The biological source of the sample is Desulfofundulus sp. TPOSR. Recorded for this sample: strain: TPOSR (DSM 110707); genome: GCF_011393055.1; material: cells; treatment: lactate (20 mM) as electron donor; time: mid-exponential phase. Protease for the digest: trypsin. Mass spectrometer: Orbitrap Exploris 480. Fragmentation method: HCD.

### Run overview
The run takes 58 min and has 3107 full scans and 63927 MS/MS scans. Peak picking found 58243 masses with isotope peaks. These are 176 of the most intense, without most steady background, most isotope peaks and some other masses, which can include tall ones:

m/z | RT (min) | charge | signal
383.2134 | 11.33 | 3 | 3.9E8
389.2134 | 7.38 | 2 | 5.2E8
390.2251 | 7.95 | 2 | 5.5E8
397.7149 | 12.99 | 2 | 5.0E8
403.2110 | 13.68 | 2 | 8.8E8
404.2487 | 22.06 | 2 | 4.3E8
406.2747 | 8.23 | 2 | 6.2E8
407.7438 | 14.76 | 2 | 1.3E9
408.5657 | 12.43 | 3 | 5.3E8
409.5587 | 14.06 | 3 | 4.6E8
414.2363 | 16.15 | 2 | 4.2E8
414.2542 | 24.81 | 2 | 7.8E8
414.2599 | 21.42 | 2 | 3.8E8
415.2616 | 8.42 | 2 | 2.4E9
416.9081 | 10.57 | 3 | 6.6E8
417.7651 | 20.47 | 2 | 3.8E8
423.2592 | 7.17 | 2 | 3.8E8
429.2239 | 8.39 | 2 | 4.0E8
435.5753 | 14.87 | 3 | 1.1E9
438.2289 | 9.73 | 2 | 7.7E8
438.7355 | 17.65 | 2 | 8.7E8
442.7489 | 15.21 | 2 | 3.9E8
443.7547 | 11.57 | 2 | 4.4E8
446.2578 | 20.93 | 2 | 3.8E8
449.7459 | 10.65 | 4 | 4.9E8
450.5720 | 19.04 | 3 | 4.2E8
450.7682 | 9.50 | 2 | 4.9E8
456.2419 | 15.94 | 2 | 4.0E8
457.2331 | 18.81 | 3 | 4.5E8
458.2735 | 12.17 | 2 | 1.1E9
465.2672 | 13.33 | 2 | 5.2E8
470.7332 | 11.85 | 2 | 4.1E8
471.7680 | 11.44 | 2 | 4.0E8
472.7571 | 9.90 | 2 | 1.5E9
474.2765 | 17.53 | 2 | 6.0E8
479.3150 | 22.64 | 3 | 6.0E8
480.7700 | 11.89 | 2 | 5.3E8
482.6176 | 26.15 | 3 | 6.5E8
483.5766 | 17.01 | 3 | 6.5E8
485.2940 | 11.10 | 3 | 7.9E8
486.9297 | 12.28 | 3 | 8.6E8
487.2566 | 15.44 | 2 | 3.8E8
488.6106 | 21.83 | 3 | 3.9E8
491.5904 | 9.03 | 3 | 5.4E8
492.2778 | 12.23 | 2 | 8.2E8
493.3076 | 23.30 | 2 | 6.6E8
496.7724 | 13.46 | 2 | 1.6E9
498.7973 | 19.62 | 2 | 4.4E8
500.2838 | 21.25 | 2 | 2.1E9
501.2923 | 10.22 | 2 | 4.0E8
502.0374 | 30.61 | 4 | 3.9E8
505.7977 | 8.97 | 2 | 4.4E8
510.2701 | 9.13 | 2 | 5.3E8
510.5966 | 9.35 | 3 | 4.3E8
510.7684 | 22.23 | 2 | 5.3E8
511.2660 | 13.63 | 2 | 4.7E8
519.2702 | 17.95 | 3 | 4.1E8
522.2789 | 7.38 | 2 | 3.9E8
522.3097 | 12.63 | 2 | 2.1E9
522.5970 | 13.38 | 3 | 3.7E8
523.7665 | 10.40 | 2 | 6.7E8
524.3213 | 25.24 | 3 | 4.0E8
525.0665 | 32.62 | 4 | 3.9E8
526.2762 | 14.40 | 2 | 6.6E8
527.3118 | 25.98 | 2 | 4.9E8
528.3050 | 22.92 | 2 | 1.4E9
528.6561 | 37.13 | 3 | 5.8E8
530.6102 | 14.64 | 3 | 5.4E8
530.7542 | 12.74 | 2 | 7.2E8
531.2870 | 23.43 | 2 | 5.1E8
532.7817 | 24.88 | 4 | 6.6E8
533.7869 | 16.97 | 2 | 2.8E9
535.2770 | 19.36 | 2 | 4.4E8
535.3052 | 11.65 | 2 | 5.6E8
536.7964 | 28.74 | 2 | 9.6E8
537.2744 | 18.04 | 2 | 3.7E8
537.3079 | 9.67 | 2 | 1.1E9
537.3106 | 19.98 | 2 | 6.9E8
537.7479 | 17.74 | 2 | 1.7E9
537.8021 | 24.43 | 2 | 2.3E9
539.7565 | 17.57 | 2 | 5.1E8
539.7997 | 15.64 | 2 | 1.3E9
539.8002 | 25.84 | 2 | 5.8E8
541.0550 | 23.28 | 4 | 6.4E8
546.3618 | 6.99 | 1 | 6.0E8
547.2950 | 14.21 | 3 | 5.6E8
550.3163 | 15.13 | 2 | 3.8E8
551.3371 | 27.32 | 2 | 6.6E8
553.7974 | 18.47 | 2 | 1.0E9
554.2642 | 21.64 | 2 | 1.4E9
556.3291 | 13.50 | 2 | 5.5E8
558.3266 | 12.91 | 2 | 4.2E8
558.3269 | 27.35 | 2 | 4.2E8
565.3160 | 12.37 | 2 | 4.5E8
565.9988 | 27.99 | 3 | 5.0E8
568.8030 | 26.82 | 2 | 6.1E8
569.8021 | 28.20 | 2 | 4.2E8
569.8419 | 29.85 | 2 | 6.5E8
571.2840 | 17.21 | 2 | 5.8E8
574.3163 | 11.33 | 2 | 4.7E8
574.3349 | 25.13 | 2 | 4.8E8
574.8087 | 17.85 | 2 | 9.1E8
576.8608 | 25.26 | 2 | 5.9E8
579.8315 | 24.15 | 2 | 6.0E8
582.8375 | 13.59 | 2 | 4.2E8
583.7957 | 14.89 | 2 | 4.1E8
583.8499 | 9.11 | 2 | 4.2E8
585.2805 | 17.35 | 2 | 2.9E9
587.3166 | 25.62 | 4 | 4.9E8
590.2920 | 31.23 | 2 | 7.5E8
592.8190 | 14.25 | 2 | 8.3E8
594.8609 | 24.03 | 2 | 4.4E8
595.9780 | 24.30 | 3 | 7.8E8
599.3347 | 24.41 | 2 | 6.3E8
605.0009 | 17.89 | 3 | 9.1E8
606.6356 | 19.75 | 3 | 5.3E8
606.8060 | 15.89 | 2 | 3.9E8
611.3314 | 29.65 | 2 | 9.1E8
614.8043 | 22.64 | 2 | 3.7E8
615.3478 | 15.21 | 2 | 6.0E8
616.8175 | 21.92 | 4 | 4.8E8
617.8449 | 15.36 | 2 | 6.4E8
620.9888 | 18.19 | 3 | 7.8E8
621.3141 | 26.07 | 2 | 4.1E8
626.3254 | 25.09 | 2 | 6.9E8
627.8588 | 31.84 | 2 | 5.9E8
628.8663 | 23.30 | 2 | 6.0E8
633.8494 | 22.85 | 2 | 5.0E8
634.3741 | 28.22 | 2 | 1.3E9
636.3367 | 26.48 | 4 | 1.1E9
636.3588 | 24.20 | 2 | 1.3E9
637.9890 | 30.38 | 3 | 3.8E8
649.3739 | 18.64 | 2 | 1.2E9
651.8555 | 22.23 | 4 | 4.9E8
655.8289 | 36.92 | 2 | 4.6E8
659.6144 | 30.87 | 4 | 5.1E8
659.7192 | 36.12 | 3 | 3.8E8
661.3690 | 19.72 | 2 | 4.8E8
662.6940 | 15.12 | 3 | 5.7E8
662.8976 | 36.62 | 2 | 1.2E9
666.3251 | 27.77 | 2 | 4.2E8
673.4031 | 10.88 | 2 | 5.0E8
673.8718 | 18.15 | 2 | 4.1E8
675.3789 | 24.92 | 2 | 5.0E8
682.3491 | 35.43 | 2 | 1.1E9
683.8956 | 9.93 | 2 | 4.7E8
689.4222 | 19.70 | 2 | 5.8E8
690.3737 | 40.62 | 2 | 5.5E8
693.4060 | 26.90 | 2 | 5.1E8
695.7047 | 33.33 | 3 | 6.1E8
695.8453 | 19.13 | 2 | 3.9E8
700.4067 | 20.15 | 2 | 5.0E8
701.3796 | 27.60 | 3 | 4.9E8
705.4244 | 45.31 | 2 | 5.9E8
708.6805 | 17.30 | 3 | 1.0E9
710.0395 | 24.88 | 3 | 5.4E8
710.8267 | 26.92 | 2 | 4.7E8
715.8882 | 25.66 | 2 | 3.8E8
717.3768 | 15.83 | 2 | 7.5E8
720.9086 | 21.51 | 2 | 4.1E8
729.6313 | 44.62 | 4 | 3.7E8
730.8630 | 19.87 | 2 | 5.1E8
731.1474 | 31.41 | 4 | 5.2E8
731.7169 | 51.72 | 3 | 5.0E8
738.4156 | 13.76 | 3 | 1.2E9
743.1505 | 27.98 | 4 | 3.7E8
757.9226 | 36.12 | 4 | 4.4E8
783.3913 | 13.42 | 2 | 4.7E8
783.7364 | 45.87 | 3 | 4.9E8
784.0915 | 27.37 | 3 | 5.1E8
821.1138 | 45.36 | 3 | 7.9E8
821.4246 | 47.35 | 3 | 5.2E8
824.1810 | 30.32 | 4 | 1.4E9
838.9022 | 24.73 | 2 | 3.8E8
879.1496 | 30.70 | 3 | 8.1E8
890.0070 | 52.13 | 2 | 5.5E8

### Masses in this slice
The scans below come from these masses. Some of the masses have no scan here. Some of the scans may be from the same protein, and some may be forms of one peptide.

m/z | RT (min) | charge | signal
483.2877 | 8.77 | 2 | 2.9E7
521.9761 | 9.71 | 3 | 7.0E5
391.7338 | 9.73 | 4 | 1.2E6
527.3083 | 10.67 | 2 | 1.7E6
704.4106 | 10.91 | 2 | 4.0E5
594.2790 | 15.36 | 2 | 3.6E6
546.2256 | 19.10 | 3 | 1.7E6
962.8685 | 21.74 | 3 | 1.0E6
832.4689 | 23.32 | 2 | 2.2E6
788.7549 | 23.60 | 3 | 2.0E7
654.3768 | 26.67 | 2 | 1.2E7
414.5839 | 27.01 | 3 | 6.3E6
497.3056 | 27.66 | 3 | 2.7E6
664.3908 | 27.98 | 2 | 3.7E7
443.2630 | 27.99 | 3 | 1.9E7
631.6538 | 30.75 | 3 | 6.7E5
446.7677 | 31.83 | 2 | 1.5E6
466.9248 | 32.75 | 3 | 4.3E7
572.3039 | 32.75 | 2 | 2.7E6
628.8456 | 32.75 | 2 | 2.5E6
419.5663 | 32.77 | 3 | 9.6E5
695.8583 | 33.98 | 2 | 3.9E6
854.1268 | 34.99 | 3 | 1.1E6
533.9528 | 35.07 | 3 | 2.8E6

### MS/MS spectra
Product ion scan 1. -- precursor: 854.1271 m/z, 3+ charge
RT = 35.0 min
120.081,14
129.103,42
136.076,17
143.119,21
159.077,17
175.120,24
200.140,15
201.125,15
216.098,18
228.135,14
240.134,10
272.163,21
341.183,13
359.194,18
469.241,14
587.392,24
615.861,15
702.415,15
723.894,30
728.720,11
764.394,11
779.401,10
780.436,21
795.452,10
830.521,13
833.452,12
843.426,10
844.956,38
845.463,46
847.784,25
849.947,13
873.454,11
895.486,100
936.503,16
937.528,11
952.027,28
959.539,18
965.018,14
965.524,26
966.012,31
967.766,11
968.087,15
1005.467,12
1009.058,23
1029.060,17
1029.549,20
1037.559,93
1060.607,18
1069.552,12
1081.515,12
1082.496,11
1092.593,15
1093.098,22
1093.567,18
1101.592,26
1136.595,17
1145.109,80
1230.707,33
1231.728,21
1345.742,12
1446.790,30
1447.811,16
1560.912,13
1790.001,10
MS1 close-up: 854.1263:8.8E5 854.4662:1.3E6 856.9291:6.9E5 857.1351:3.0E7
Peptide matches:
1. TGISQGNITEITDGLTEKDLVVTR (prob. 99%)
From: RND family efflux transporter, MFP subunit (SAMN02745219_00721, A0A1M6CPY6, Desulfofundulus thermosubterraneus)
Annotated peaks: 175.12 is y(1); 587.39 is y(5); 702.42 is y(6); 830.52 is y(7); 1060.61 is y(9); 1230.71 is y(11); 615.86 is y(11)^2; 1345.74 is y(12); 1446.79 is y(13); 723.89 is y(13)^2; 780.44 is y(14)^2; 844.96 is y(15)^2; 895.49 is y(16)^2; 952.03 is y(17)^2; 1009.06 is y(18)^2; 1037.56 is y(19)^2; 1101.59 is y(20)^2; 1145.11 is y(21)^2; 159.08 is b(2); 272.16 is b(3); 359.19 is b(4); 1093.57 is b(21)^2; 1029.06 is y(19)-NH3^2; 1092.59 is y(20)-H2O^2; 1136.60 is y(21)-NH3^2; 341.18 is b(4)-H2O; 469.24 is b(5)-H2O; 200.14 is NI-CO internal; 201.13 is IS internal; 216.10 is SQ internal; 228.14 is NI internal; 845.46 is y(15)^2+i; 1093.10 is y(20)-H2O^2+i

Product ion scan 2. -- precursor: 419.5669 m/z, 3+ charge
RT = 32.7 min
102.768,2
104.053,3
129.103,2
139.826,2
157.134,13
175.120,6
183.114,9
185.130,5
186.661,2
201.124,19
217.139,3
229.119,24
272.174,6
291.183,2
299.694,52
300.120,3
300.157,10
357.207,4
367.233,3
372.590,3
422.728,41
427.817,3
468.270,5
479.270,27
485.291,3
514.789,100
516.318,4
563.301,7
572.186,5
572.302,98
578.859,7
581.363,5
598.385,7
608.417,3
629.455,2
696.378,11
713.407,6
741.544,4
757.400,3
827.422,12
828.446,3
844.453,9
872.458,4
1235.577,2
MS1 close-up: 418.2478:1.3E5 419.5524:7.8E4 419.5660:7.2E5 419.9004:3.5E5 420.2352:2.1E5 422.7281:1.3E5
Peptide matches:
1. LDAIMDLGRPR (prob. 99%)
From: Bifunctional protein PyrR (pyrR, A0A1M6BTN6, Desulfofundulus thermosubterraneus)
Annotated peaks: 175.12 is y(1); 272.17 is y(2); 485.29 is y(4); 598.39 is y(5); 299.69 is y(5)^2; 713.41 is y(6); 357.21 is y(6)^2; 844.45 is y(7); 422.73 is y(7)^2; 479.27 is y(8)^2; 514.79 is y(9)^2; 572.30 is y(10)^2; 229.12 is b(2); 300.16 is b(3); 468.27 is y(4)-NH3; 291.18 is y(5)-NH3^2; 696.38 is y(6)-NH3; 827.42 is y(7)-NH3; 563.30 is y(10)-H2O^2; 201.12 is a(2); 157.13 is AI-CO internal; 185.13 is AI internal; 104.05 is M immonium

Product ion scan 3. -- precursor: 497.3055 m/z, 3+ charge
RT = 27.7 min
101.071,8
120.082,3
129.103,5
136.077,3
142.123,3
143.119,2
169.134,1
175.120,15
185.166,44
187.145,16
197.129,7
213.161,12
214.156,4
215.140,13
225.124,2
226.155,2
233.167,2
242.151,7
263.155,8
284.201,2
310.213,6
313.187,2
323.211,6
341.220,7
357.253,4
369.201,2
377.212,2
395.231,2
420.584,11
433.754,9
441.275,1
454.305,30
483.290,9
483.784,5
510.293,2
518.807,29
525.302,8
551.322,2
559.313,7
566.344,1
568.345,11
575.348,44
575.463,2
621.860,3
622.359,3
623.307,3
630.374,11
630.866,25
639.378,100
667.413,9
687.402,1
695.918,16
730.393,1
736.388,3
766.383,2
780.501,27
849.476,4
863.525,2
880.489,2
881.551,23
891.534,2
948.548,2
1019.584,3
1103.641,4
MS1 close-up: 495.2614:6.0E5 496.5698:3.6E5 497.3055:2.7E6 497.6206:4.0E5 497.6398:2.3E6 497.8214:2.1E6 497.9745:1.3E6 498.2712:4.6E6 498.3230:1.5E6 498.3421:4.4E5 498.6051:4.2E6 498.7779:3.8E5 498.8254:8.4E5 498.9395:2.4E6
Peptide matches:
1. VIQLAVLIDRGHR (prob. 99%)
From: Bifunctional protein PyrR (pyrR, A0A1M6BTN6, Desulfofundulus thermosubterraneus)
Annotated peaks: 175.12 is y(1); 369.20 is y(3); 525.30 is y(4); 263.16 is y(4)^2; 377.21 is y(6)^2; 433.75 is y(7)^2; 483.29 is y(8)^2; 518.81 is y(9)^2; 575.35 is y(10)^2; 639.38 is y(11)^2; 695.92 is y(12)^2; 213.16 is b(2); 341.22 is b(3); 454.31 is b(4); 623.31 is y(5)-NH3; 736.39 is y(6)-NH3; 849.48 is y(7)-NH3; 948.55 is y(8)-NH3; 1019.58 is y(9)-NH3; 510.29 is y(9)-NH3^2; 566.34 is y(10)-H2O^2; 630.37 is y(11)-H2O^2; 630.87 is y(11)-NH3^2; 687.40 is y(12)-NH3^2; 323.21 is b(3)-H2O; 185.17 is a(2); 214.16 is IQ-CO internal; 242.15 is IQ internal; 284.20 is LAV internal; 313.19 is QLA internal; 441.28 is VLID internal; 101.07 is Q immonium

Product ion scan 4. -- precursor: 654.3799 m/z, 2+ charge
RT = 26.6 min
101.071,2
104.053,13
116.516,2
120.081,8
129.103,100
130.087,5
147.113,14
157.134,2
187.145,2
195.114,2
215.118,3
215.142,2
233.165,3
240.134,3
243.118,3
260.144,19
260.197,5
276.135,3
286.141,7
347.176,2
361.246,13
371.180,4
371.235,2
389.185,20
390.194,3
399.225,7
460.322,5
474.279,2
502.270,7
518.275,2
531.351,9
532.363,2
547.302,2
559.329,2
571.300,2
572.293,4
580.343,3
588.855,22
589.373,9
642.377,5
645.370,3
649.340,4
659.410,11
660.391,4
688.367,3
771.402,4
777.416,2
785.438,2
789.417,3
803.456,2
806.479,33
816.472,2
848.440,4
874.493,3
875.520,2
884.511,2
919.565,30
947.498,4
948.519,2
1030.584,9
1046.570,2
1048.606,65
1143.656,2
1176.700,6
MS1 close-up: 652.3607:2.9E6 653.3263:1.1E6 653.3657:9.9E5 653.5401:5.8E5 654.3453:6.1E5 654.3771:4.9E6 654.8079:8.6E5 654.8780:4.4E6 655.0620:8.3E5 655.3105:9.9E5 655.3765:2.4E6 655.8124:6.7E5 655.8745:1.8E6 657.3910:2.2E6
Peptide matches:
1. MKELFQAVTIK (prob. 90%)
From: Molybdopterin molybdenumtransferase (SAMN02745219_01156, A0A1M6E9V3, Desulfofundulus thermosubterraneus)
Annotated peaks: 147.11 is y(1); 260.20 is y(2); 361.25 is y(3); 531.35 is y(5); 659.41 is y(6); 806.48 is y(7); 919.57 is y(8); 1048.61 is y(9); 1176.70 is y(10); 588.86 is y(10)^2; 260.14 is b(2); 389.19 is b(3); 502.27 is b(4); 649.34 is b(5); 848.44 is b(7); 947.50 is b(8); 129.10 is y(1)-H2O; 130.09 is y(1)-NH3; 642.38 is y(6)-NH3; 580.34 is y(10)-NH3^2; 243.12 is b(2)-NH3; 371.18 is b(3)-H2O; 474.28 is a(4); 645.37 is p-H2O^2; 187.15 is TI-CO internal; 215.14 is TI internal; 276.14 is FQ internal; 101.07 is Q immonium; 104.05 is M immonium; 120.08 is F immonium

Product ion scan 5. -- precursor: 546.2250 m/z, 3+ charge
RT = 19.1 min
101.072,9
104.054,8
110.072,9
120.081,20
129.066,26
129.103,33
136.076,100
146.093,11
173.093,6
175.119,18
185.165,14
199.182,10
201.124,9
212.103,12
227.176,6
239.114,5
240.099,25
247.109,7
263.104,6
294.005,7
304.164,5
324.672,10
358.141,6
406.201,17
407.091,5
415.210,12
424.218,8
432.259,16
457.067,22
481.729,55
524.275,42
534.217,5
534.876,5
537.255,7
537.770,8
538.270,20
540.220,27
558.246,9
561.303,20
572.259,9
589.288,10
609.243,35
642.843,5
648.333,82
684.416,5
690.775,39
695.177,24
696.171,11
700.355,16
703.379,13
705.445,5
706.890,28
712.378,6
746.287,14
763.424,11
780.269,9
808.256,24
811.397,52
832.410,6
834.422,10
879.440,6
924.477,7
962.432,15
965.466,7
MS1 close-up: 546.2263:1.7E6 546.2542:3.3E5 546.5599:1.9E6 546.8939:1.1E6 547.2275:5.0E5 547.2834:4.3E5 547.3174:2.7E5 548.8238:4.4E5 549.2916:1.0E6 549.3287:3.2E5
Peptide matches: no peptide assigned

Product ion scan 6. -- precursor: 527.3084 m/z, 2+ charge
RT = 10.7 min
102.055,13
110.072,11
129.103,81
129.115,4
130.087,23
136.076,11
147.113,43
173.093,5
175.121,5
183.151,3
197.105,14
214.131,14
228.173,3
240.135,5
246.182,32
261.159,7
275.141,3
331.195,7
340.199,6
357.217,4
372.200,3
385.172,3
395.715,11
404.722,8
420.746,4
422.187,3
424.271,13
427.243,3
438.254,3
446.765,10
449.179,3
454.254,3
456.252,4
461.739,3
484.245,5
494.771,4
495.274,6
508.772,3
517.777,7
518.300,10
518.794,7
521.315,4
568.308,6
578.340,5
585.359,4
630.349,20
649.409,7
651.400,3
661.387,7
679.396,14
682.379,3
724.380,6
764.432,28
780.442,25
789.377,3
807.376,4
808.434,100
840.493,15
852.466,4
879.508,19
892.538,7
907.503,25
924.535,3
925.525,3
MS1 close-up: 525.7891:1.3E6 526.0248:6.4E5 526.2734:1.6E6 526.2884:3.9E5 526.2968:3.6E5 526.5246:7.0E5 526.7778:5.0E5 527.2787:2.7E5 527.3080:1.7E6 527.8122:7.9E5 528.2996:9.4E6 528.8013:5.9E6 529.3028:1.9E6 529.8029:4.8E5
Peptide matches:
1. GRPLPGTEVK (prob. 99%)
From: DUF4198 domain-containing protein (GFC01_06440, A0A6N7IRZ9, Desulfofundulus thermobenzoicus)
Annotated peaks: 147.11 is y(1); 246.18 is y(2); 630.35 is y(6); 840.49 is y(8); 420.75 is y(8)^2; 214.13 is b(2); 424.27 is b(4); 521.32 is b(5); 578.34 is b(6); 679.40 is b(7); 340.20 is b(7)^2; 808.43 is b(8); 404.72 is b(8)^2; 907.50 is b(9); 454.25 is b(9)^2; 129.10 is y(1)-H2O; 130.09 is y(1)-NH3; 228.17 is y(2)-H2O; 357.22 is y(3)-H2O; 197.11 is b(2)-NH3; 661.39 is b(7)-H2O; 331.20 is b(7)-H2O^2; 395.72 is b(8)-H2O^2; 651.40 is a(7); 780.44 is a(8); 879.51 is a(9); 518.30 is p-H2O^2; 518.79 is p-NH3^2; 385.17 is PGTE internal; 484.25 is PGTEV internal; 102.06 is E immonium; 129.12 is R immonium

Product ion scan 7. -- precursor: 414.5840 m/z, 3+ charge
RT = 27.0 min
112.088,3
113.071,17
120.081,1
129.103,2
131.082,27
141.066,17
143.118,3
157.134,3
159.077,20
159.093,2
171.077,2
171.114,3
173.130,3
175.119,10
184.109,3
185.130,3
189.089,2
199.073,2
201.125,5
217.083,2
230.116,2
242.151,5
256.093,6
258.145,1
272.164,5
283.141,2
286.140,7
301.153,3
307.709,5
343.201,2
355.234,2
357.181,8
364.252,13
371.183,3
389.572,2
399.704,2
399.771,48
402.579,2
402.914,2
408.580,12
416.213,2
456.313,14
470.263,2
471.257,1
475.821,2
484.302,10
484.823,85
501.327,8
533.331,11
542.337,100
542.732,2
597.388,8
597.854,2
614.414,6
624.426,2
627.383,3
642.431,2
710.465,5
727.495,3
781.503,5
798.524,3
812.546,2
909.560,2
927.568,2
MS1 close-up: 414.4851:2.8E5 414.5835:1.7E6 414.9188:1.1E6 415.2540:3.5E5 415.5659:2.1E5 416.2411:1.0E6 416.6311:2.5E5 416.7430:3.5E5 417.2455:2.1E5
Peptide matches:
1. GTDGLALIGIRR (prob. 99%)
From: Bifunctional protein PyrR (pyrR, A0A1M6BTN6, Desulfofundulus thermosubterraneus)
Annotated peaks: 175.12 is y(1); 501.33 is y(4); 614.41 is y(5); 307.71 is y(5)^2; 727.50 is y(6); 364.25 is y(6)^2; 399.77 is y(7)^2; 456.31 is y(8)^2; 484.82 is y(9)^2; 542.34 is y(10)^2; 159.08 is b(2); 484.30 is y(4)-NH3; 597.39 is y(5)-NH3; 710.47 is y(6)-NH3; 781.50 is y(7)-NH3; 533.33 is y(10)-H2O^2; 141.07 is b(2)-H2O; 256.09 is b(3)-H2O; 131.08 is a(2); 408.58 is p-H2O^3; 143.12 is GL-CO internal; 157.13 is LA-CO internal; 171.11 is GL internal; 185.13 is LA internal; 189.09 is TD-CO internal; 199.07 is TD-H2O internal; 217.08 is TD internal; 242.15 is GLA internal; 286.14 is DGL internal; 355.23 is GLAL internal; 357.18 is DGLA internal; 112.09 is R-NH3 immonium

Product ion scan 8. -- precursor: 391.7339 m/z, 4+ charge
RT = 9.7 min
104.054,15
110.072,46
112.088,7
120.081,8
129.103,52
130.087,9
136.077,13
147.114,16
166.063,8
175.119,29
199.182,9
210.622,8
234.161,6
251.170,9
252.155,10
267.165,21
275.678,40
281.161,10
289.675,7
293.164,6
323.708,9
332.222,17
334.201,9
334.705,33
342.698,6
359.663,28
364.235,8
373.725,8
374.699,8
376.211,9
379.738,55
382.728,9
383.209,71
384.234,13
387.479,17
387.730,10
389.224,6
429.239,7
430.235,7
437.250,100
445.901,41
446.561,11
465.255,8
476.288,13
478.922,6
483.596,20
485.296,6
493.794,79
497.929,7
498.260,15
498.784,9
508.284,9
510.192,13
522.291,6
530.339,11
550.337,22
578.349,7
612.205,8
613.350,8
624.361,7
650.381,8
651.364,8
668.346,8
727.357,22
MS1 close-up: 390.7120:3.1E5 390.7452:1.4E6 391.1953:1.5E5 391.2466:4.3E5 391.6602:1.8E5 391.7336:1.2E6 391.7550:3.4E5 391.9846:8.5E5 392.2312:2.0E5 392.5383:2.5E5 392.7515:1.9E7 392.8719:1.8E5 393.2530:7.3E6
Peptide matches:
1. HKAQILDKEGIRR (prob. 99%)
From: Bifunctional protein PyrR (pyrR, A0A1M6BTN6, Desulfofundulus thermosubterraneus)
Annotated peaks: 175.12 is y(1); 251.17 is y(4)^2; 379.74 is y(6)^2; 437.25 is y(7)^2; 493.79 is y(8)^2; 550.34 is y(9)^2; 476.29 is y(12)^3; 465.26 is b(4); 578.35 is b(5); 289.68 is b(5)^2; 613.35 is y(5)-NH3; 281.16 is b(5)-NH3^2; 387.48 is p-NH3^4; 110.07 is H immonium; 112.09 is R-NH3 immonium; 387.73 is p-NH3^4+i

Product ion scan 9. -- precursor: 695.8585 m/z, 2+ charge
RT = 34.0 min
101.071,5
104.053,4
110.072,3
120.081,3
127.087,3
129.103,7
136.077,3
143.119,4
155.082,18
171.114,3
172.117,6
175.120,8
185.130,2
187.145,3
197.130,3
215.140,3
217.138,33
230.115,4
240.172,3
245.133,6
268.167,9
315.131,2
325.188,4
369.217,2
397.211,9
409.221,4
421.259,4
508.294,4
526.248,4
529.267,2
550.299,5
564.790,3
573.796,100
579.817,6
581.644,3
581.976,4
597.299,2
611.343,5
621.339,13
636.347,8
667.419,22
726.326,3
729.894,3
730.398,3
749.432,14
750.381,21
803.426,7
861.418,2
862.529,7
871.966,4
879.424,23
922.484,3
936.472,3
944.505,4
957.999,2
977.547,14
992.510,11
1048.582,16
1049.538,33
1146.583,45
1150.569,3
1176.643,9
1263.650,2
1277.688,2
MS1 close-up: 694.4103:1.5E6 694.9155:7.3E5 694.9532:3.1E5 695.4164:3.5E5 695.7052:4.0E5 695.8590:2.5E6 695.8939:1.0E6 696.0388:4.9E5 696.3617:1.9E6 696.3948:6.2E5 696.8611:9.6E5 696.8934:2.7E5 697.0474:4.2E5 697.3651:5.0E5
Peptide matches:
1. MIPGLEEAEFVR (prob. 99%)
From: Methylenetetrahydrofolate--tRNA-(uracil-5-)-methyltransferase TrmFO (trmFO, A0A1M6EXW7, Desulfofundulus thermosubterraneus)
Annotated peaks: 175.12 is y(1); 421.26 is y(3); 550.30 is y(4); 621.34 is y(5); 750.38 is y(6); 879.42 is y(7); 992.51 is y(8); 1049.54 is y(9); 1146.58 is y(10); 573.80 is y(10)^2; 245.13 is b(2); 861.42 is y(7)-H2O; 564.79 is y(10)-H2O^2; 217.14 is a(2); 127.09 is PG-CO internal; 143.12 is GL-CO internal; 155.08 is PG internal; 171.11 is GL internal; 268.17 is IPG internal; 397.21 is PGLE internal; 104.05 is M immonium; 120.08 is F immonium

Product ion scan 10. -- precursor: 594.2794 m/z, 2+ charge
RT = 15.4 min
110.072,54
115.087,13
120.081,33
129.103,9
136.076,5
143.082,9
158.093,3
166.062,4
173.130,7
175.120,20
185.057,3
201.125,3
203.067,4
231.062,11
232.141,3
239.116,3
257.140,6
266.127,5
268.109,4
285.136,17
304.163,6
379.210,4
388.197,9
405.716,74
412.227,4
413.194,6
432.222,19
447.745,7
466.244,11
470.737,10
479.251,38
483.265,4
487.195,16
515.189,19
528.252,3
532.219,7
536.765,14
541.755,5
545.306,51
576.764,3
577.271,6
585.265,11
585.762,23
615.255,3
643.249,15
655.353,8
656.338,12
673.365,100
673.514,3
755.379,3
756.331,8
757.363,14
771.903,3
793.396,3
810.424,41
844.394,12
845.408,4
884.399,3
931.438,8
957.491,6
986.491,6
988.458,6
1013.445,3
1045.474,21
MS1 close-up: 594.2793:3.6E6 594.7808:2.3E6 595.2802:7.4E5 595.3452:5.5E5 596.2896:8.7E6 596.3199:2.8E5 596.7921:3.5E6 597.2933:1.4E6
Peptide matches:
1. DDFHQLQER (prob. 99%)
From: Molybdopterin molybdenumtransferase (SAMN02745219_01156, A0A1M6E9V3, Desulfofundulus thermosubterraneus)
Annotated peaks: 175.12 is y(1); 304.16 is y(2); 432.22 is y(3); 545.31 is y(4); 673.37 is y(5); 810.42 is y(6); 405.72 is y(6)^2; 957.49 is y(7); 479.25 is y(7)^2; 536.77 is y(8)^2; 231.06 is b(2); 515.19 is b(4); 643.25 is b(5); 756.33 is b(6); 884.40 is b(7); 1013.45 is b(8); 158.09 is y(1)-NH3; 655.35 is y(5)-H2O; 656.34 is y(5)-NH3; 793.40 is y(6)-NH3; 470.74 is y(7)-NH3^2; 528.25 is y(8)-NH3^2; 203.07 is a(2); 487.20 is a(4); 615.26 is a(5); 585.76 is p-NH3^2; 257.14 is FH-CO internal; 266.13 is HQ internal; 285.14 is FH internal; 379.21 is HQL internal; 413.19 is FHQ internal; 110.07 is H immonium; 120.08 is F immonium

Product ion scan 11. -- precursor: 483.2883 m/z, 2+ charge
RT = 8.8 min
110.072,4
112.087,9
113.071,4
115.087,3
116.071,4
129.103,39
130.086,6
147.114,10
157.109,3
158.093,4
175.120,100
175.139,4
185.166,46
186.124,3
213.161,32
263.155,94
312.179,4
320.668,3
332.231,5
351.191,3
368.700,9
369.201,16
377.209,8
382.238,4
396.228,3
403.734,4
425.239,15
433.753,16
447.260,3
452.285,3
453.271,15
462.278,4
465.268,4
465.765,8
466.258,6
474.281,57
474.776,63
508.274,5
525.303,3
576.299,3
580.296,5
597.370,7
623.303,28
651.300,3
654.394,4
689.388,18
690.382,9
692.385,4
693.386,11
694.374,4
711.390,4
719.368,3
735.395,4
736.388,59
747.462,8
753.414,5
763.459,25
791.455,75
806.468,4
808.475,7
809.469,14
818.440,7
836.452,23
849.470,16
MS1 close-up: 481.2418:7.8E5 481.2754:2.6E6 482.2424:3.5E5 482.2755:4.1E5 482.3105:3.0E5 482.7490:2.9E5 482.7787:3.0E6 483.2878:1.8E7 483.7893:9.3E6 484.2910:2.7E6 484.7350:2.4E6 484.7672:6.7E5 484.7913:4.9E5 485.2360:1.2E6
Relative to scan 3, the neutral mass is about 524.33 Da lighter. The peaks in common include that scan's b(2), y(1), y(3), y(4), y(4)^2, y(6)^2 and y(7)^2.
Peptide matches:
1. VLIDRGHR (prob. 99%)
From: Bifunctional protein PyrR (pyrR, A0A1M6BTN6, Desulfofundulus thermosubterraneus)
Annotated peaks: 175.12 is y(1); 312.18 is y(2); 369.20 is y(3); 525.30 is y(4); 263.16 is y(4)^2; 320.67 is y(5)^2; 753.41 is y(6); 377.21 is y(6)^2; 433.75 is y(7)^2; 213.16 is b(2); 597.37 is b(5); 654.39 is b(6); 791.46 is b(7); 396.23 is b(7)^2; 157.11 is y(1)-H2O; 158.09 is y(1)-NH3; 351.19 is y(3)-H2O; 508.27 is y(4)-NH3; 623.30 is y(5)-NH3; 736.39 is y(6)-NH3; 368.70 is y(6)-NH3^2; 849.47 is y(7)-NH3; 425.24 is y(7)-NH3^2; 185.17 is a(2); 763.46 is a(7); 474.28 is p-H2O^2; 474.78 is p-NH3^2; 110.07 is H immonium; 112.09 is R-NH3 immonium

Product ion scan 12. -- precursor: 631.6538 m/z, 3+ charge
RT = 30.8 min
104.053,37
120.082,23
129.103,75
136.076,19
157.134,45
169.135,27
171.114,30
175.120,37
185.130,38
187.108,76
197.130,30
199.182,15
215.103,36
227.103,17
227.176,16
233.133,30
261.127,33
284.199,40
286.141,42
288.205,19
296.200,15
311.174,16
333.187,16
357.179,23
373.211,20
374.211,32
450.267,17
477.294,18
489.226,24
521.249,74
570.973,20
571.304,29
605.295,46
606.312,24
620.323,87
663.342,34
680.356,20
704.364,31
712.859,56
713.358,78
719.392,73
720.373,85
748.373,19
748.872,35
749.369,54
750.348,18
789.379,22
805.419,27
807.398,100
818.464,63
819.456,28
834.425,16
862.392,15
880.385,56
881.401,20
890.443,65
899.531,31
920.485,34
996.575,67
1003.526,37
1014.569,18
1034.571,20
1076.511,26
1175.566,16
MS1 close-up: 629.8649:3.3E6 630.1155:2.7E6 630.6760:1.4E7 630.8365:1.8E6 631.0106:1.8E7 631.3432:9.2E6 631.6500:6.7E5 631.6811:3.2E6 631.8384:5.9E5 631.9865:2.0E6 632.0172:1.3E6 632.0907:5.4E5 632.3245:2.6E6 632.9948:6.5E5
Peptide matches:
1. ALSENDMVLLSGGSSVGTR (prob. 90%)
From: Molybdopterin molybdenumtransferase (SAMN02745219_01156, A0A1M6E9V3, Desulfofundulus thermosubterraneus)
Annotated peaks: 175.12 is y(1); 333.19 is y(3); 606.31 is y(6); 663.34 is y(7); 720.37 is y(8); 807.40 is y(9); 920.49 is y(10); 185.13 is b(2); 789.38 is y(9)-H2O; 157.13 is a(2); 104.05 is M immonium

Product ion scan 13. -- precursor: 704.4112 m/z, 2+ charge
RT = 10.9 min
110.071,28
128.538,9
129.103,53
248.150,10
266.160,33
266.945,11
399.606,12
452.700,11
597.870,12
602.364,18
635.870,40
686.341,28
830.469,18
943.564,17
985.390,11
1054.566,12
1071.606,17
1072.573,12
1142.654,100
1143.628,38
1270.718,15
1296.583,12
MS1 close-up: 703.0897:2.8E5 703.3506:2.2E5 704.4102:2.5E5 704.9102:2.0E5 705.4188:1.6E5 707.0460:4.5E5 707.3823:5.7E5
Peptide matches:
1. HKAQILDKEGIR (prob. 99%)
From: Bifunctional protein PyrR (pyrR, A0A1M6BTN6, Desulfofundulus thermosubterraneus)
Annotated peaks: 602.36 is y(5); 830.47 is y(7); 943.56 is y(8); 1071.61 is y(9); 1142.65 is y(10); 635.87 is y(11)^2; 266.16 is b(2); 248.15 is b(2)-H2O; 110.07 is H immonium

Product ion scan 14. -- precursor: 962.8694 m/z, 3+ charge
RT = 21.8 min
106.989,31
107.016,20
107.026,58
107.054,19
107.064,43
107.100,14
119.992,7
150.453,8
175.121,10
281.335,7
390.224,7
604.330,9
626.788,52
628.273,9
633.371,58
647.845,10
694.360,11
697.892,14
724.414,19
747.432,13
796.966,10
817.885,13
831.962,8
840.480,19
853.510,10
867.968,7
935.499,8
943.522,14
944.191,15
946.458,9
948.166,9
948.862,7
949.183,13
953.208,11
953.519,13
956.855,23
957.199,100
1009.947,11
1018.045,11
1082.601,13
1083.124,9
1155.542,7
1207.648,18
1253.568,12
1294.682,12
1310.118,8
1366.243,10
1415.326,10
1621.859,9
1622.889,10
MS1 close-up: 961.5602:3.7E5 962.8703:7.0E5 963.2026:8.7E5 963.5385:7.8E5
Peptide matches:
1. RPLRVGIISTGDEVVSPEEKPAPGQVR (prob. 90%)
From: Molybdopterin molybdenumtransferase (SAMN02745219_01156, A0A1M6E9V3, Desulfofundulus thermosubterraneus)
Annotated peaks: 175.12 is y(1); 724.41 is y(7); 1207.65 is y(11); 604.33 is y(11)^2; 1294.68 is y(12); 647.85 is y(12)^2; 1621.86 is y(15); 633.37 is b(12)^2; 697.89 is b(13)^2; 747.43 is b(14)^2; 796.97 is b(15)^2; 840.48 is b(16)^2; 953.52 is b(18)^2; 1018.05 is b(19)^2; 831.96 is b(16)-NH3^2; 956.86 is p-H2O^3; 957.20 is p-NH3^3

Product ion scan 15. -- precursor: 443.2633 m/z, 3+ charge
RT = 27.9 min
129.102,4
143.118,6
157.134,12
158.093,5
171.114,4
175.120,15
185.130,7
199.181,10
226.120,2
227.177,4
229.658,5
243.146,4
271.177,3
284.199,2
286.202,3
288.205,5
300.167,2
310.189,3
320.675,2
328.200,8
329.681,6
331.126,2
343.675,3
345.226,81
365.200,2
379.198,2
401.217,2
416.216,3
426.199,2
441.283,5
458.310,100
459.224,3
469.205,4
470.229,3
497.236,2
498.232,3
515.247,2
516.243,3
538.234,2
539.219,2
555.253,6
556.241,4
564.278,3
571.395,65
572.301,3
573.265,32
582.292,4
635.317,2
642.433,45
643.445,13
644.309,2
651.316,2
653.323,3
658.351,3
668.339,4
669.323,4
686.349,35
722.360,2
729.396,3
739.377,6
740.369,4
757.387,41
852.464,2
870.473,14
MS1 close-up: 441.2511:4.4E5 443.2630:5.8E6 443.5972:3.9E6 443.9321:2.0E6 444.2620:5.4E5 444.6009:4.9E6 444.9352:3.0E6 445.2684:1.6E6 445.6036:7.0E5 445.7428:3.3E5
Peptide matches:
1. NKGTDGLALIGIR (prob. 98%)
From: Bifunctional protein PyrR (pyrR, A0A1M6BTN6, Desulfofundulus thermosubterraneus)
Annotated peaks: 175.12 is y(1); 288.21 is y(2); 345.23 is y(3); 458.31 is y(4); 229.66 is y(4)^2; 571.40 is y(5); 286.20 is y(5)^2; 642.43 is y(6); 243.15 is b(2); 300.17 is b(3); 401.22 is b(4); 516.24 is b(5); 573.27 is b(6); 686.35 is b(7); 343.68 is b(7)^2; 757.39 is b(8); 379.20 is b(8)^2; 870.47 is b(9); 158.09 is y(1)-NH3; 271.18 is y(2)-NH3; 328.20 is y(3)-NH3; 441.28 is y(4)-NH3; 226.12 is b(2)-NH3; 498.23 is b(5)-H2O; 555.25 is b(6)-H2O; 556.24 is b(6)-NH3; 668.34 is b(7)-H2O; 669.32 is b(7)-NH3; 739.38 is b(8)-H2O; 852.46 is b(9)-H2O; 658.35 is a(7); 729.40 is a(8); 143.12 is GL-CO internal; 157.13 is LA-CO internal; 171.11 is GL internal; 185.13 is LA internal; 199.18 is LI-CO internal; 227.18 is LI internal; 284.20 is LIG internal; 331.13 is GTDG internal

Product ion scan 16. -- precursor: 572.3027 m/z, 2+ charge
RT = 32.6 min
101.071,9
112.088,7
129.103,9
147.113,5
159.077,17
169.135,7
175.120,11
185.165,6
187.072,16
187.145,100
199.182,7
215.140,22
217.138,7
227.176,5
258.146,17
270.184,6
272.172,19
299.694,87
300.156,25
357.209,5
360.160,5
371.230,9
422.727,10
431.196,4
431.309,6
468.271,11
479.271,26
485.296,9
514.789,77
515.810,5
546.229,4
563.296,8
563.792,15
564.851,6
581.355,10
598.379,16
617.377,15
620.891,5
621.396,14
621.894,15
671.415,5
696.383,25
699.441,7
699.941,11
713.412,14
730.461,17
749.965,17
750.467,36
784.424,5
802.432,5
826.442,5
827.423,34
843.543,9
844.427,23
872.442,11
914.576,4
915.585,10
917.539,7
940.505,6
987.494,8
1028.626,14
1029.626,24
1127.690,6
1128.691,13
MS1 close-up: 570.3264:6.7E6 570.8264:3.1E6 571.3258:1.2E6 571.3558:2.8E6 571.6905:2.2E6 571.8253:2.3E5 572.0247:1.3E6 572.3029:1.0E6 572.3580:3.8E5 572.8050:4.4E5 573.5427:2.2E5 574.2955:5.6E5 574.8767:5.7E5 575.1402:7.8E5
Relative to scan 2, this peptide measures about 113.09 Da lighter. The two peak together, so the shorter may have broken off the longer in the ion source. Recurring here: scan 2's y(4), y(5), y(5)^2, y(6), y(6)^2, y(7)^2, y(8)^2 and y(9)^2. Moved by the same mass: that scan's b(3) to 187.07 (b(2) here).
Peptide matches:
1. DAIMDLGRPR (prob. 99%)
From: Bifunctional protein PyrR (pyrR, A0A1M6BTN6, Desulfofundulus thermosubterraneus)
Annotated peaks: 175.12 is y(1); 272.17 is y(2); 485.30 is y(4); 598.38 is y(5); 299.69 is y(5)^2; 713.41 is y(6); 357.21 is y(6)^2; 422.73 is y(7)^2; 479.27 is y(8)^2; 514.79 is y(9)^2; 187.07 is b(2); 300.16 is b(3); 431.20 is b(4); 546.23 is b(5); 872.44 is b(8); 468.27 is y(4)-NH3; 581.36 is y(5)-NH3; 696.38 is y(6)-NH3; 826.44 is y(7)-H2O; 827.42 is y(7)-NH3; 940.51 is y(8)-NH3; 159.08 is a(2); 563.30 is p-H2O^2; 563.79 is p-NH3^2; 360.16 is IMD internal; 112.09 is R-NH3 immonium

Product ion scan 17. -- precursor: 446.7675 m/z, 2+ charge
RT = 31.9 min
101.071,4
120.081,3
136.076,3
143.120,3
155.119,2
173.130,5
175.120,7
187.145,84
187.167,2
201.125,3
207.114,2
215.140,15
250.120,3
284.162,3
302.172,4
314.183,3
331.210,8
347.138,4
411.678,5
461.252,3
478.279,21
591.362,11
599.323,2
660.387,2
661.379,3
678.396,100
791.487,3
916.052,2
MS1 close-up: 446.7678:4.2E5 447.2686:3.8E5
Peptide matches:
1. TLSLFGVR (prob. 99%)
From: DUF4198 domain-containing protein (GFC01_06440, A0A6N7IRZ9, Desulfofundulus thermobenzoicus)
Annotated peaks: 175.12 is y(1); 331.21 is y(3); 478.28 is y(4); 591.36 is y(5); 678.40 is y(6); 791.49 is y(7); 215.14 is b(2); 302.17 is b(3); 314.18 is y(3)-NH3; 461.25 is y(4)-NH3; 660.39 is y(6)-H2O; 284.16 is b(3)-H2O; 187.15 is a(2); 173.13 is LS-CO internal; 201.13 is LS internal; 120.08 is F immonium

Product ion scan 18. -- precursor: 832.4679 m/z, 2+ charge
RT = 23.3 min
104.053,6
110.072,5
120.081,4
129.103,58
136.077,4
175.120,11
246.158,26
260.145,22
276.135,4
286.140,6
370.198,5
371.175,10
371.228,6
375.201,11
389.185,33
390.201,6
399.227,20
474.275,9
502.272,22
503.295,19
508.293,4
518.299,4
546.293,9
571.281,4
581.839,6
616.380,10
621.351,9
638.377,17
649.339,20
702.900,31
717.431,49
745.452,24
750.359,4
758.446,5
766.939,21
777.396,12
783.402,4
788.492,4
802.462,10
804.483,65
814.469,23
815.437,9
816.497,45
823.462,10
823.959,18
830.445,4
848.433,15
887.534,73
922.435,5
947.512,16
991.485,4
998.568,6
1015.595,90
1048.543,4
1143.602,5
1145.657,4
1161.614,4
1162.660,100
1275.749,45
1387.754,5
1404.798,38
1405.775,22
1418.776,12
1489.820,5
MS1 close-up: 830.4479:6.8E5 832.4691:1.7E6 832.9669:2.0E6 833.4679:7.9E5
Against scan 4, the neutral mass is about 356.18 Da heavier. The peaks in common include that scan's b(2), b(3), b(4), b(5), b(7) and b(8). Moved by the same mass: that scan's y(1) to 503.30 (y(4) here), y(2) to 616.38 (y(5) here), y(3) to 717.43 (y(6) here), y(5) to 887.53 (y(8) here), y(6) to 1015.60 (y(9) here).
Peptide matches:
1. MKELFQAVTIKEAR (prob. 99%)
From: Molybdopterin molybdenumtransferase (SAMN02745219_01156, A0A1M6E9V3, Desulfofundulus thermosubterraneus)
Annotated peaks: 175.12 is y(1); 246.16 is y(2); 375.20 is y(3); 503.30 is y(4); 616.38 is y(5); 717.43 is y(6); 816.50 is y(7); 887.53 is y(8); 1015.60 is y(9); 508.29 is y(9)^2; 1162.66 is y(10); 581.84 is y(10)^2; 1275.75 is y(11); 638.38 is y(11)^2; 1404.80 is y(12); 702.90 is y(12)^2; 766.94 is y(13)^2; 260.15 is b(2); 389.19 is b(3); 502.27 is b(4); 649.34 is b(5); 777.40 is b(6); 848.43 is b(7); 947.51 is b(8); 1048.54 is b(9); 1418.78 is b(12); 1489.82 is b(13); 998.57 is y(9)-NH3; 1387.75 is y(12)-NH3; 371.18 is b(3)-H2O; 474.28 is a(4); 823.46 is p-H2O^2; 823.96 is p-NH3^2; 276.14 is FQ internal; 371.23 is KEL internal; 390.20 is ELF internal; 518.30 is KELF internal; 104.05 is M immonium; 120.08 is F immonium

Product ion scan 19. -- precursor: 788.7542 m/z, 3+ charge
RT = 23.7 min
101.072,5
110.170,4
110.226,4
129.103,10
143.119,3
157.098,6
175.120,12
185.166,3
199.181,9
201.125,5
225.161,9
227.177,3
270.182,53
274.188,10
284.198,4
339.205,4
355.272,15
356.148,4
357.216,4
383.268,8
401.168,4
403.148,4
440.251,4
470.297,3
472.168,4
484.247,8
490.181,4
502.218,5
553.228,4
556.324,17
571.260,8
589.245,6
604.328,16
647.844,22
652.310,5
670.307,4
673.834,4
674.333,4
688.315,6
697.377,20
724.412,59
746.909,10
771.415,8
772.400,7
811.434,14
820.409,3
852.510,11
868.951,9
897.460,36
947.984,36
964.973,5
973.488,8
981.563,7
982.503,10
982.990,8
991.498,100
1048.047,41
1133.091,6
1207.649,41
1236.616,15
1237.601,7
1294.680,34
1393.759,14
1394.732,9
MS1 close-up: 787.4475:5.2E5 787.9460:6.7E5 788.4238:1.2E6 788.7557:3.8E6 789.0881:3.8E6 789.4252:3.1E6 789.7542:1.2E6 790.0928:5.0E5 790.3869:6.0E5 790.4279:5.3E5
Against scan 14, the neutral mass is about 522.35 Da lighter. The peaks in common include scan 14's y(1), y(7), y(11), y(11)^2, y(12) and y(12)^2.
Peptide matches:
1. VGIISTGDEVVSPEEKPAPGQVR (prob. 99%)
From: Molybdopterin molybdenumtransferase (SAMN02745219_01156, A0A1M6E9V3, Desulfofundulus thermosubterraneus)
Annotated peaks: 175.12 is y(1); 274.19 is y(2); 556.32 is y(5); 724.41 is y(7); 852.51 is y(8); 1207.65 is y(11); 604.33 is y(11)^2; 1294.68 is y(12); 647.84 is y(12)^2; 1393.76 is y(13); 697.38 is y(13)^2; 746.91 is y(14)^2; 811.43 is y(15)^2; 868.95 is y(16)^2; 897.46 is y(17)^2; 947.98 is y(18)^2; 991.50 is y(19)^2; 1048.05 is y(20)^2; 1133.09 is y(22)^2; 157.10 is b(2); 270.18 is b(3); 383.27 is b(4); 470.30 is b(5); 982.50 is y(19)-H2O^2; 982.99 is y(19)-NH3^2; 973.49 is b(20)-NH3^2; 129.10 is a(2); 355.27 is a(4); 199.18 is II-CO internal; 201.13 is IS internal; 227.18 is II internal; 284.20 is GII internal; 356.15 is PEE internal; 401.17 is GDEV internal; 403.15 is TGDE internal; 101.07 is Q immonium

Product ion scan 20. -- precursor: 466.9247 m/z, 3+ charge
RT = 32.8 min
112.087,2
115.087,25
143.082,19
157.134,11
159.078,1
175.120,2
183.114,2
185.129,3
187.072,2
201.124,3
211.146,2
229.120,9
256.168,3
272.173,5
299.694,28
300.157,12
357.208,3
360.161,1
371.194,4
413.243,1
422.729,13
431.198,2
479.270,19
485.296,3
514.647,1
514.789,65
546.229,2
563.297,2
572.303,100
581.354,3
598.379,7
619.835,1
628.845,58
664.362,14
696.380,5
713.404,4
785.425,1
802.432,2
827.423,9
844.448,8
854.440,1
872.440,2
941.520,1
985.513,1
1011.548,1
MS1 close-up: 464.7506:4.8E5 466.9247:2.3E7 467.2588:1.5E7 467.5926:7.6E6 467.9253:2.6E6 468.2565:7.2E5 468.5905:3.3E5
Compared with scan 2, the neutral mass is about 142.07 Da heavier. The two peak together, so the shorter may have broken off the longer in the ion source. The peaks in common include scan 2's y(5)^2, y(6), y(6)^2, y(7), y(7)^2, y(8)^2, y(9)^2 and y(10)^2. Moved by the same mass: scan 2's b(2) to 371.19 (b(4) here).
Peptide matches:
1. AALDAIMDLGRPR (prob. 99%)
From: Bifunctional protein PyrR (pyrR, A0A1M6BTN6, Desulfofundulus thermosubterraneus)
Annotated peaks: 175.12 is y(1); 272.17 is y(2); 485.30 is y(4); 598.38 is y(5); 299.69 is y(5)^2; 713.40 is y(6); 357.21 is y(6)^2; 844.45 is y(7); 422.73 is y(7)^2; 479.27 is y(8)^2; 514.79 is y(9)^2; 572.30 is y(10)^2; 628.85 is y(11)^2; 664.36 is y(12)^2; 143.08 is b(2); 256.17 is b(3); 371.19 is b(4); 581.35 is y(5)-NH3; 696.38 is y(6)-NH3; 827.42 is y(7)-NH3; 1011.55 is y(9)-NH3; 563.30 is y(10)-H2O^2; 619.84 is y(11)-H2O^2; 115.09 is a(2); 157.13 is AL-CO internal; 159.08 is DA-CO internal; 185.13 is AL internal; 187.07 is DA internal; 201.12 is LD-CO internal; 229.12 is LD internal; 300.16 is ALD internal; 360.16 is IMD internal; 413.24 is LDAI internal; 431.20 is DAIM internal; 112.09 is R-NH3 immonium

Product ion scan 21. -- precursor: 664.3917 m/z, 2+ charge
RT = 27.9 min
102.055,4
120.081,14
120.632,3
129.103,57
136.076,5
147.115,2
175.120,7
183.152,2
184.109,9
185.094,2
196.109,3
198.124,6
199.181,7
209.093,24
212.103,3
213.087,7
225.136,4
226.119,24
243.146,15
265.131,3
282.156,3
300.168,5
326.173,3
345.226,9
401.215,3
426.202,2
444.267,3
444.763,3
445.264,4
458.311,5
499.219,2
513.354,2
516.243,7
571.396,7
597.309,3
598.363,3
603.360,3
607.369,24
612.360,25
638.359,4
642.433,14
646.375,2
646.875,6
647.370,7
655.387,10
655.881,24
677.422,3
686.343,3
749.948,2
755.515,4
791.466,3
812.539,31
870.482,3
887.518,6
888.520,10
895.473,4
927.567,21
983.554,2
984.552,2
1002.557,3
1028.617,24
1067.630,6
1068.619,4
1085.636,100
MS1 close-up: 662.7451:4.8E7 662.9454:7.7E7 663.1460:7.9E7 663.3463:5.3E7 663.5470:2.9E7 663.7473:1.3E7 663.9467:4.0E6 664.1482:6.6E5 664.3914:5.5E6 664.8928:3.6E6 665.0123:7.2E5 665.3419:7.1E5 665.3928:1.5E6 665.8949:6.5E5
The same neutral mass as scan 15, at another charge and at about the same time. The peaks in common include that scan's b(3), b(4), b(5), y(1), y(3), y(4), y(5) and y(6).
Peptide matches:
1. NKGTDGLALIGIR (prob. 99%)
From: Bifunctional protein PyrR (pyrR, A0A1M6BTN6, Desulfofundulus thermosubterraneus)
Annotated peaks: 175.12 is y(1); 345.23 is y(3); 458.31 is y(4); 571.40 is y(5); 642.43 is y(6); 755.52 is y(7); 812.54 is y(8); 927.57 is y(9); 1028.62 is y(10); 1085.64 is y(11); 607.37 is y(12)^2; 243.15 is b(2); 300.17 is b(3); 401.22 is b(4); 516.24 is b(5); 983.55 is b(10); 1067.63 is y(11)-H2O; 1068.62 is y(11)-NH3; 598.36 is y(12)-H2O^2; 225.14 is b(2)-H2O; 226.12 is b(2)-NH3; 282.16 is b(3)-H2O; 499.22 is b(5)-NH3; 655.39 is p-H2O^2; 655.88 is p-NH3^2; 984.55 is b(10)+i

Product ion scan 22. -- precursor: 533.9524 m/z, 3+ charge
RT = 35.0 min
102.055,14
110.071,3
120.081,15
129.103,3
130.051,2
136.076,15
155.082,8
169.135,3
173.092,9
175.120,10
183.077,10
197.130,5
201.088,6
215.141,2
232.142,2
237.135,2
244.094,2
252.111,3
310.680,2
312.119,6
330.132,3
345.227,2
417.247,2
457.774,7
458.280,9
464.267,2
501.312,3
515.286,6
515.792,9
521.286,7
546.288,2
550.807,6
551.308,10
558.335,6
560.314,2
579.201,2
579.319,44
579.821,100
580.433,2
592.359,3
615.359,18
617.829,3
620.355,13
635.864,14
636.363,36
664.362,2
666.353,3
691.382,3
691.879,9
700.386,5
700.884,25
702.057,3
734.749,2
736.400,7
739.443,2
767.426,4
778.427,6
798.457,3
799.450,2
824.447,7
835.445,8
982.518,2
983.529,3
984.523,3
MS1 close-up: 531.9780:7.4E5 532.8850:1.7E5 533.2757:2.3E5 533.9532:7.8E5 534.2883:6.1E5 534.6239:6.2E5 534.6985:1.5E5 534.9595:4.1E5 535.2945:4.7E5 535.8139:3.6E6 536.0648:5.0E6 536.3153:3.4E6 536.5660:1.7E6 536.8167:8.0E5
Peptide matches: unidentified
Part of the spectrum fits: HGGIVGVFGYGGGVIGR (3+), giving 175.12 is y(1); 232.14 is y(2); 252.11 is b(3); 345.23 is y(3); 501.31 is y(5); 521.29 is b(6); 558.34 is y(6); 615.36 is y(7); 620.36 is b(7); 824.45 is b(9); 835.45 is y(9)

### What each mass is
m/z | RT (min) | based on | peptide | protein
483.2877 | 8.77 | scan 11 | VLIDRGHR | pyrR
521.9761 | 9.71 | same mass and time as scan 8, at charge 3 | HKAQILDKEGIRR | pyrR
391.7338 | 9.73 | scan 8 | HKAQILDKEGIRR | pyrR
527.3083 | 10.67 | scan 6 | GRPLPGTEVK | DUF4198 domain-containing protein (A0A6N7IRZ9)
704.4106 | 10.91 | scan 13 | HKAQILDKEGIR | pyrR
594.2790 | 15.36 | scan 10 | DDFHQLQER | Molybdopterin molybdenumtransferase (A0A1M6E9V3)
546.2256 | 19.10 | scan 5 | unknown | -
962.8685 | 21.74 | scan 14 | RPLRVGIISTGDEVVSPEEKPAPGQVR | Molybdopterin molybdenumtransferase (A0A1M6E9V3)
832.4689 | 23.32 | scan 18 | MKELFQAVTIKEAR | Molybdopterin molybdenumtransferase (A0A1M6E9V3)
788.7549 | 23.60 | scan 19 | VGIISTGDEVVSPEEKPAPGQVR | Molybdopterin molybdenumtransferase (A0A1M6E9V3)
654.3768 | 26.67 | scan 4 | MKELFQAVTIK | Molybdopterin molybdenumtransferase (A0A1M6E9V3)
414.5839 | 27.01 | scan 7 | GTDGLALIGIRR | pyrR
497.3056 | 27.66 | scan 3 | VIQLAVLIDRGHR | pyrR
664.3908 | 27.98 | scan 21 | NKGTDGLALIGIR | pyrR
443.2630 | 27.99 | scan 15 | NKGTDGLALIGIR | pyrR
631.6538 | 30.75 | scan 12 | ALSENDMVLLSGGSSVGTR | Molybdopterin molybdenumtransferase (A0A1M6E9V3)
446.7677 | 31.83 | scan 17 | TLSLFGVR | DUF4198 domain-containing protein (A0A6N7IRZ9)
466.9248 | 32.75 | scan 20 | AALDAIMDLGRPR | pyrR
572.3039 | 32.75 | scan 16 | DAIMDLGRPR | pyrR
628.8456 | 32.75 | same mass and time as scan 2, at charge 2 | LDAIMDLGRPR | pyrR
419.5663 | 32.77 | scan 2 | LDAIMDLGRPR | pyrR
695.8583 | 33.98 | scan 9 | MIPGLEEAEFVR | trmFO
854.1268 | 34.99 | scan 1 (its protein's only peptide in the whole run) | TGISQGNITEITDGLTEKDLVVTR | RND family efflux transporter, MFP subunit (A0A1M6CPY6) (rests on one peptide)
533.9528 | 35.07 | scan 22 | unknown | -

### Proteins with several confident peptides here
- Scans 2, 3, 7, 8, 11, 13, 15, 16, 20 and 21: 9 peptides of Bifunctional protein PyrR (pyrR, A0A1M6BTN6, Desulfofundulus thermosubterraneus). These scans cover residues 3-15, 28-41 and 114-139 of its 179 residues.
- Scans 4, 10, 12, 14, 18 and 19: 6 peptides of Molybdopterin molybdenumtransferase (SAMN02745219_01156, A0A1M6E9V3, Desulfofundulus thermosubterraneus). These scans cover residues 1-14, 182-208, 234-242 and 246-264 of its 410 residues.
- Scans 6 and 17: 2 peptides of DUF4198 domain-containing protein (GFC01_06440, A0A6N7IRZ9, Desulfofundulus thermobenzoicus). These scans cover residues 174-183 and 241-248 of its 248 residues.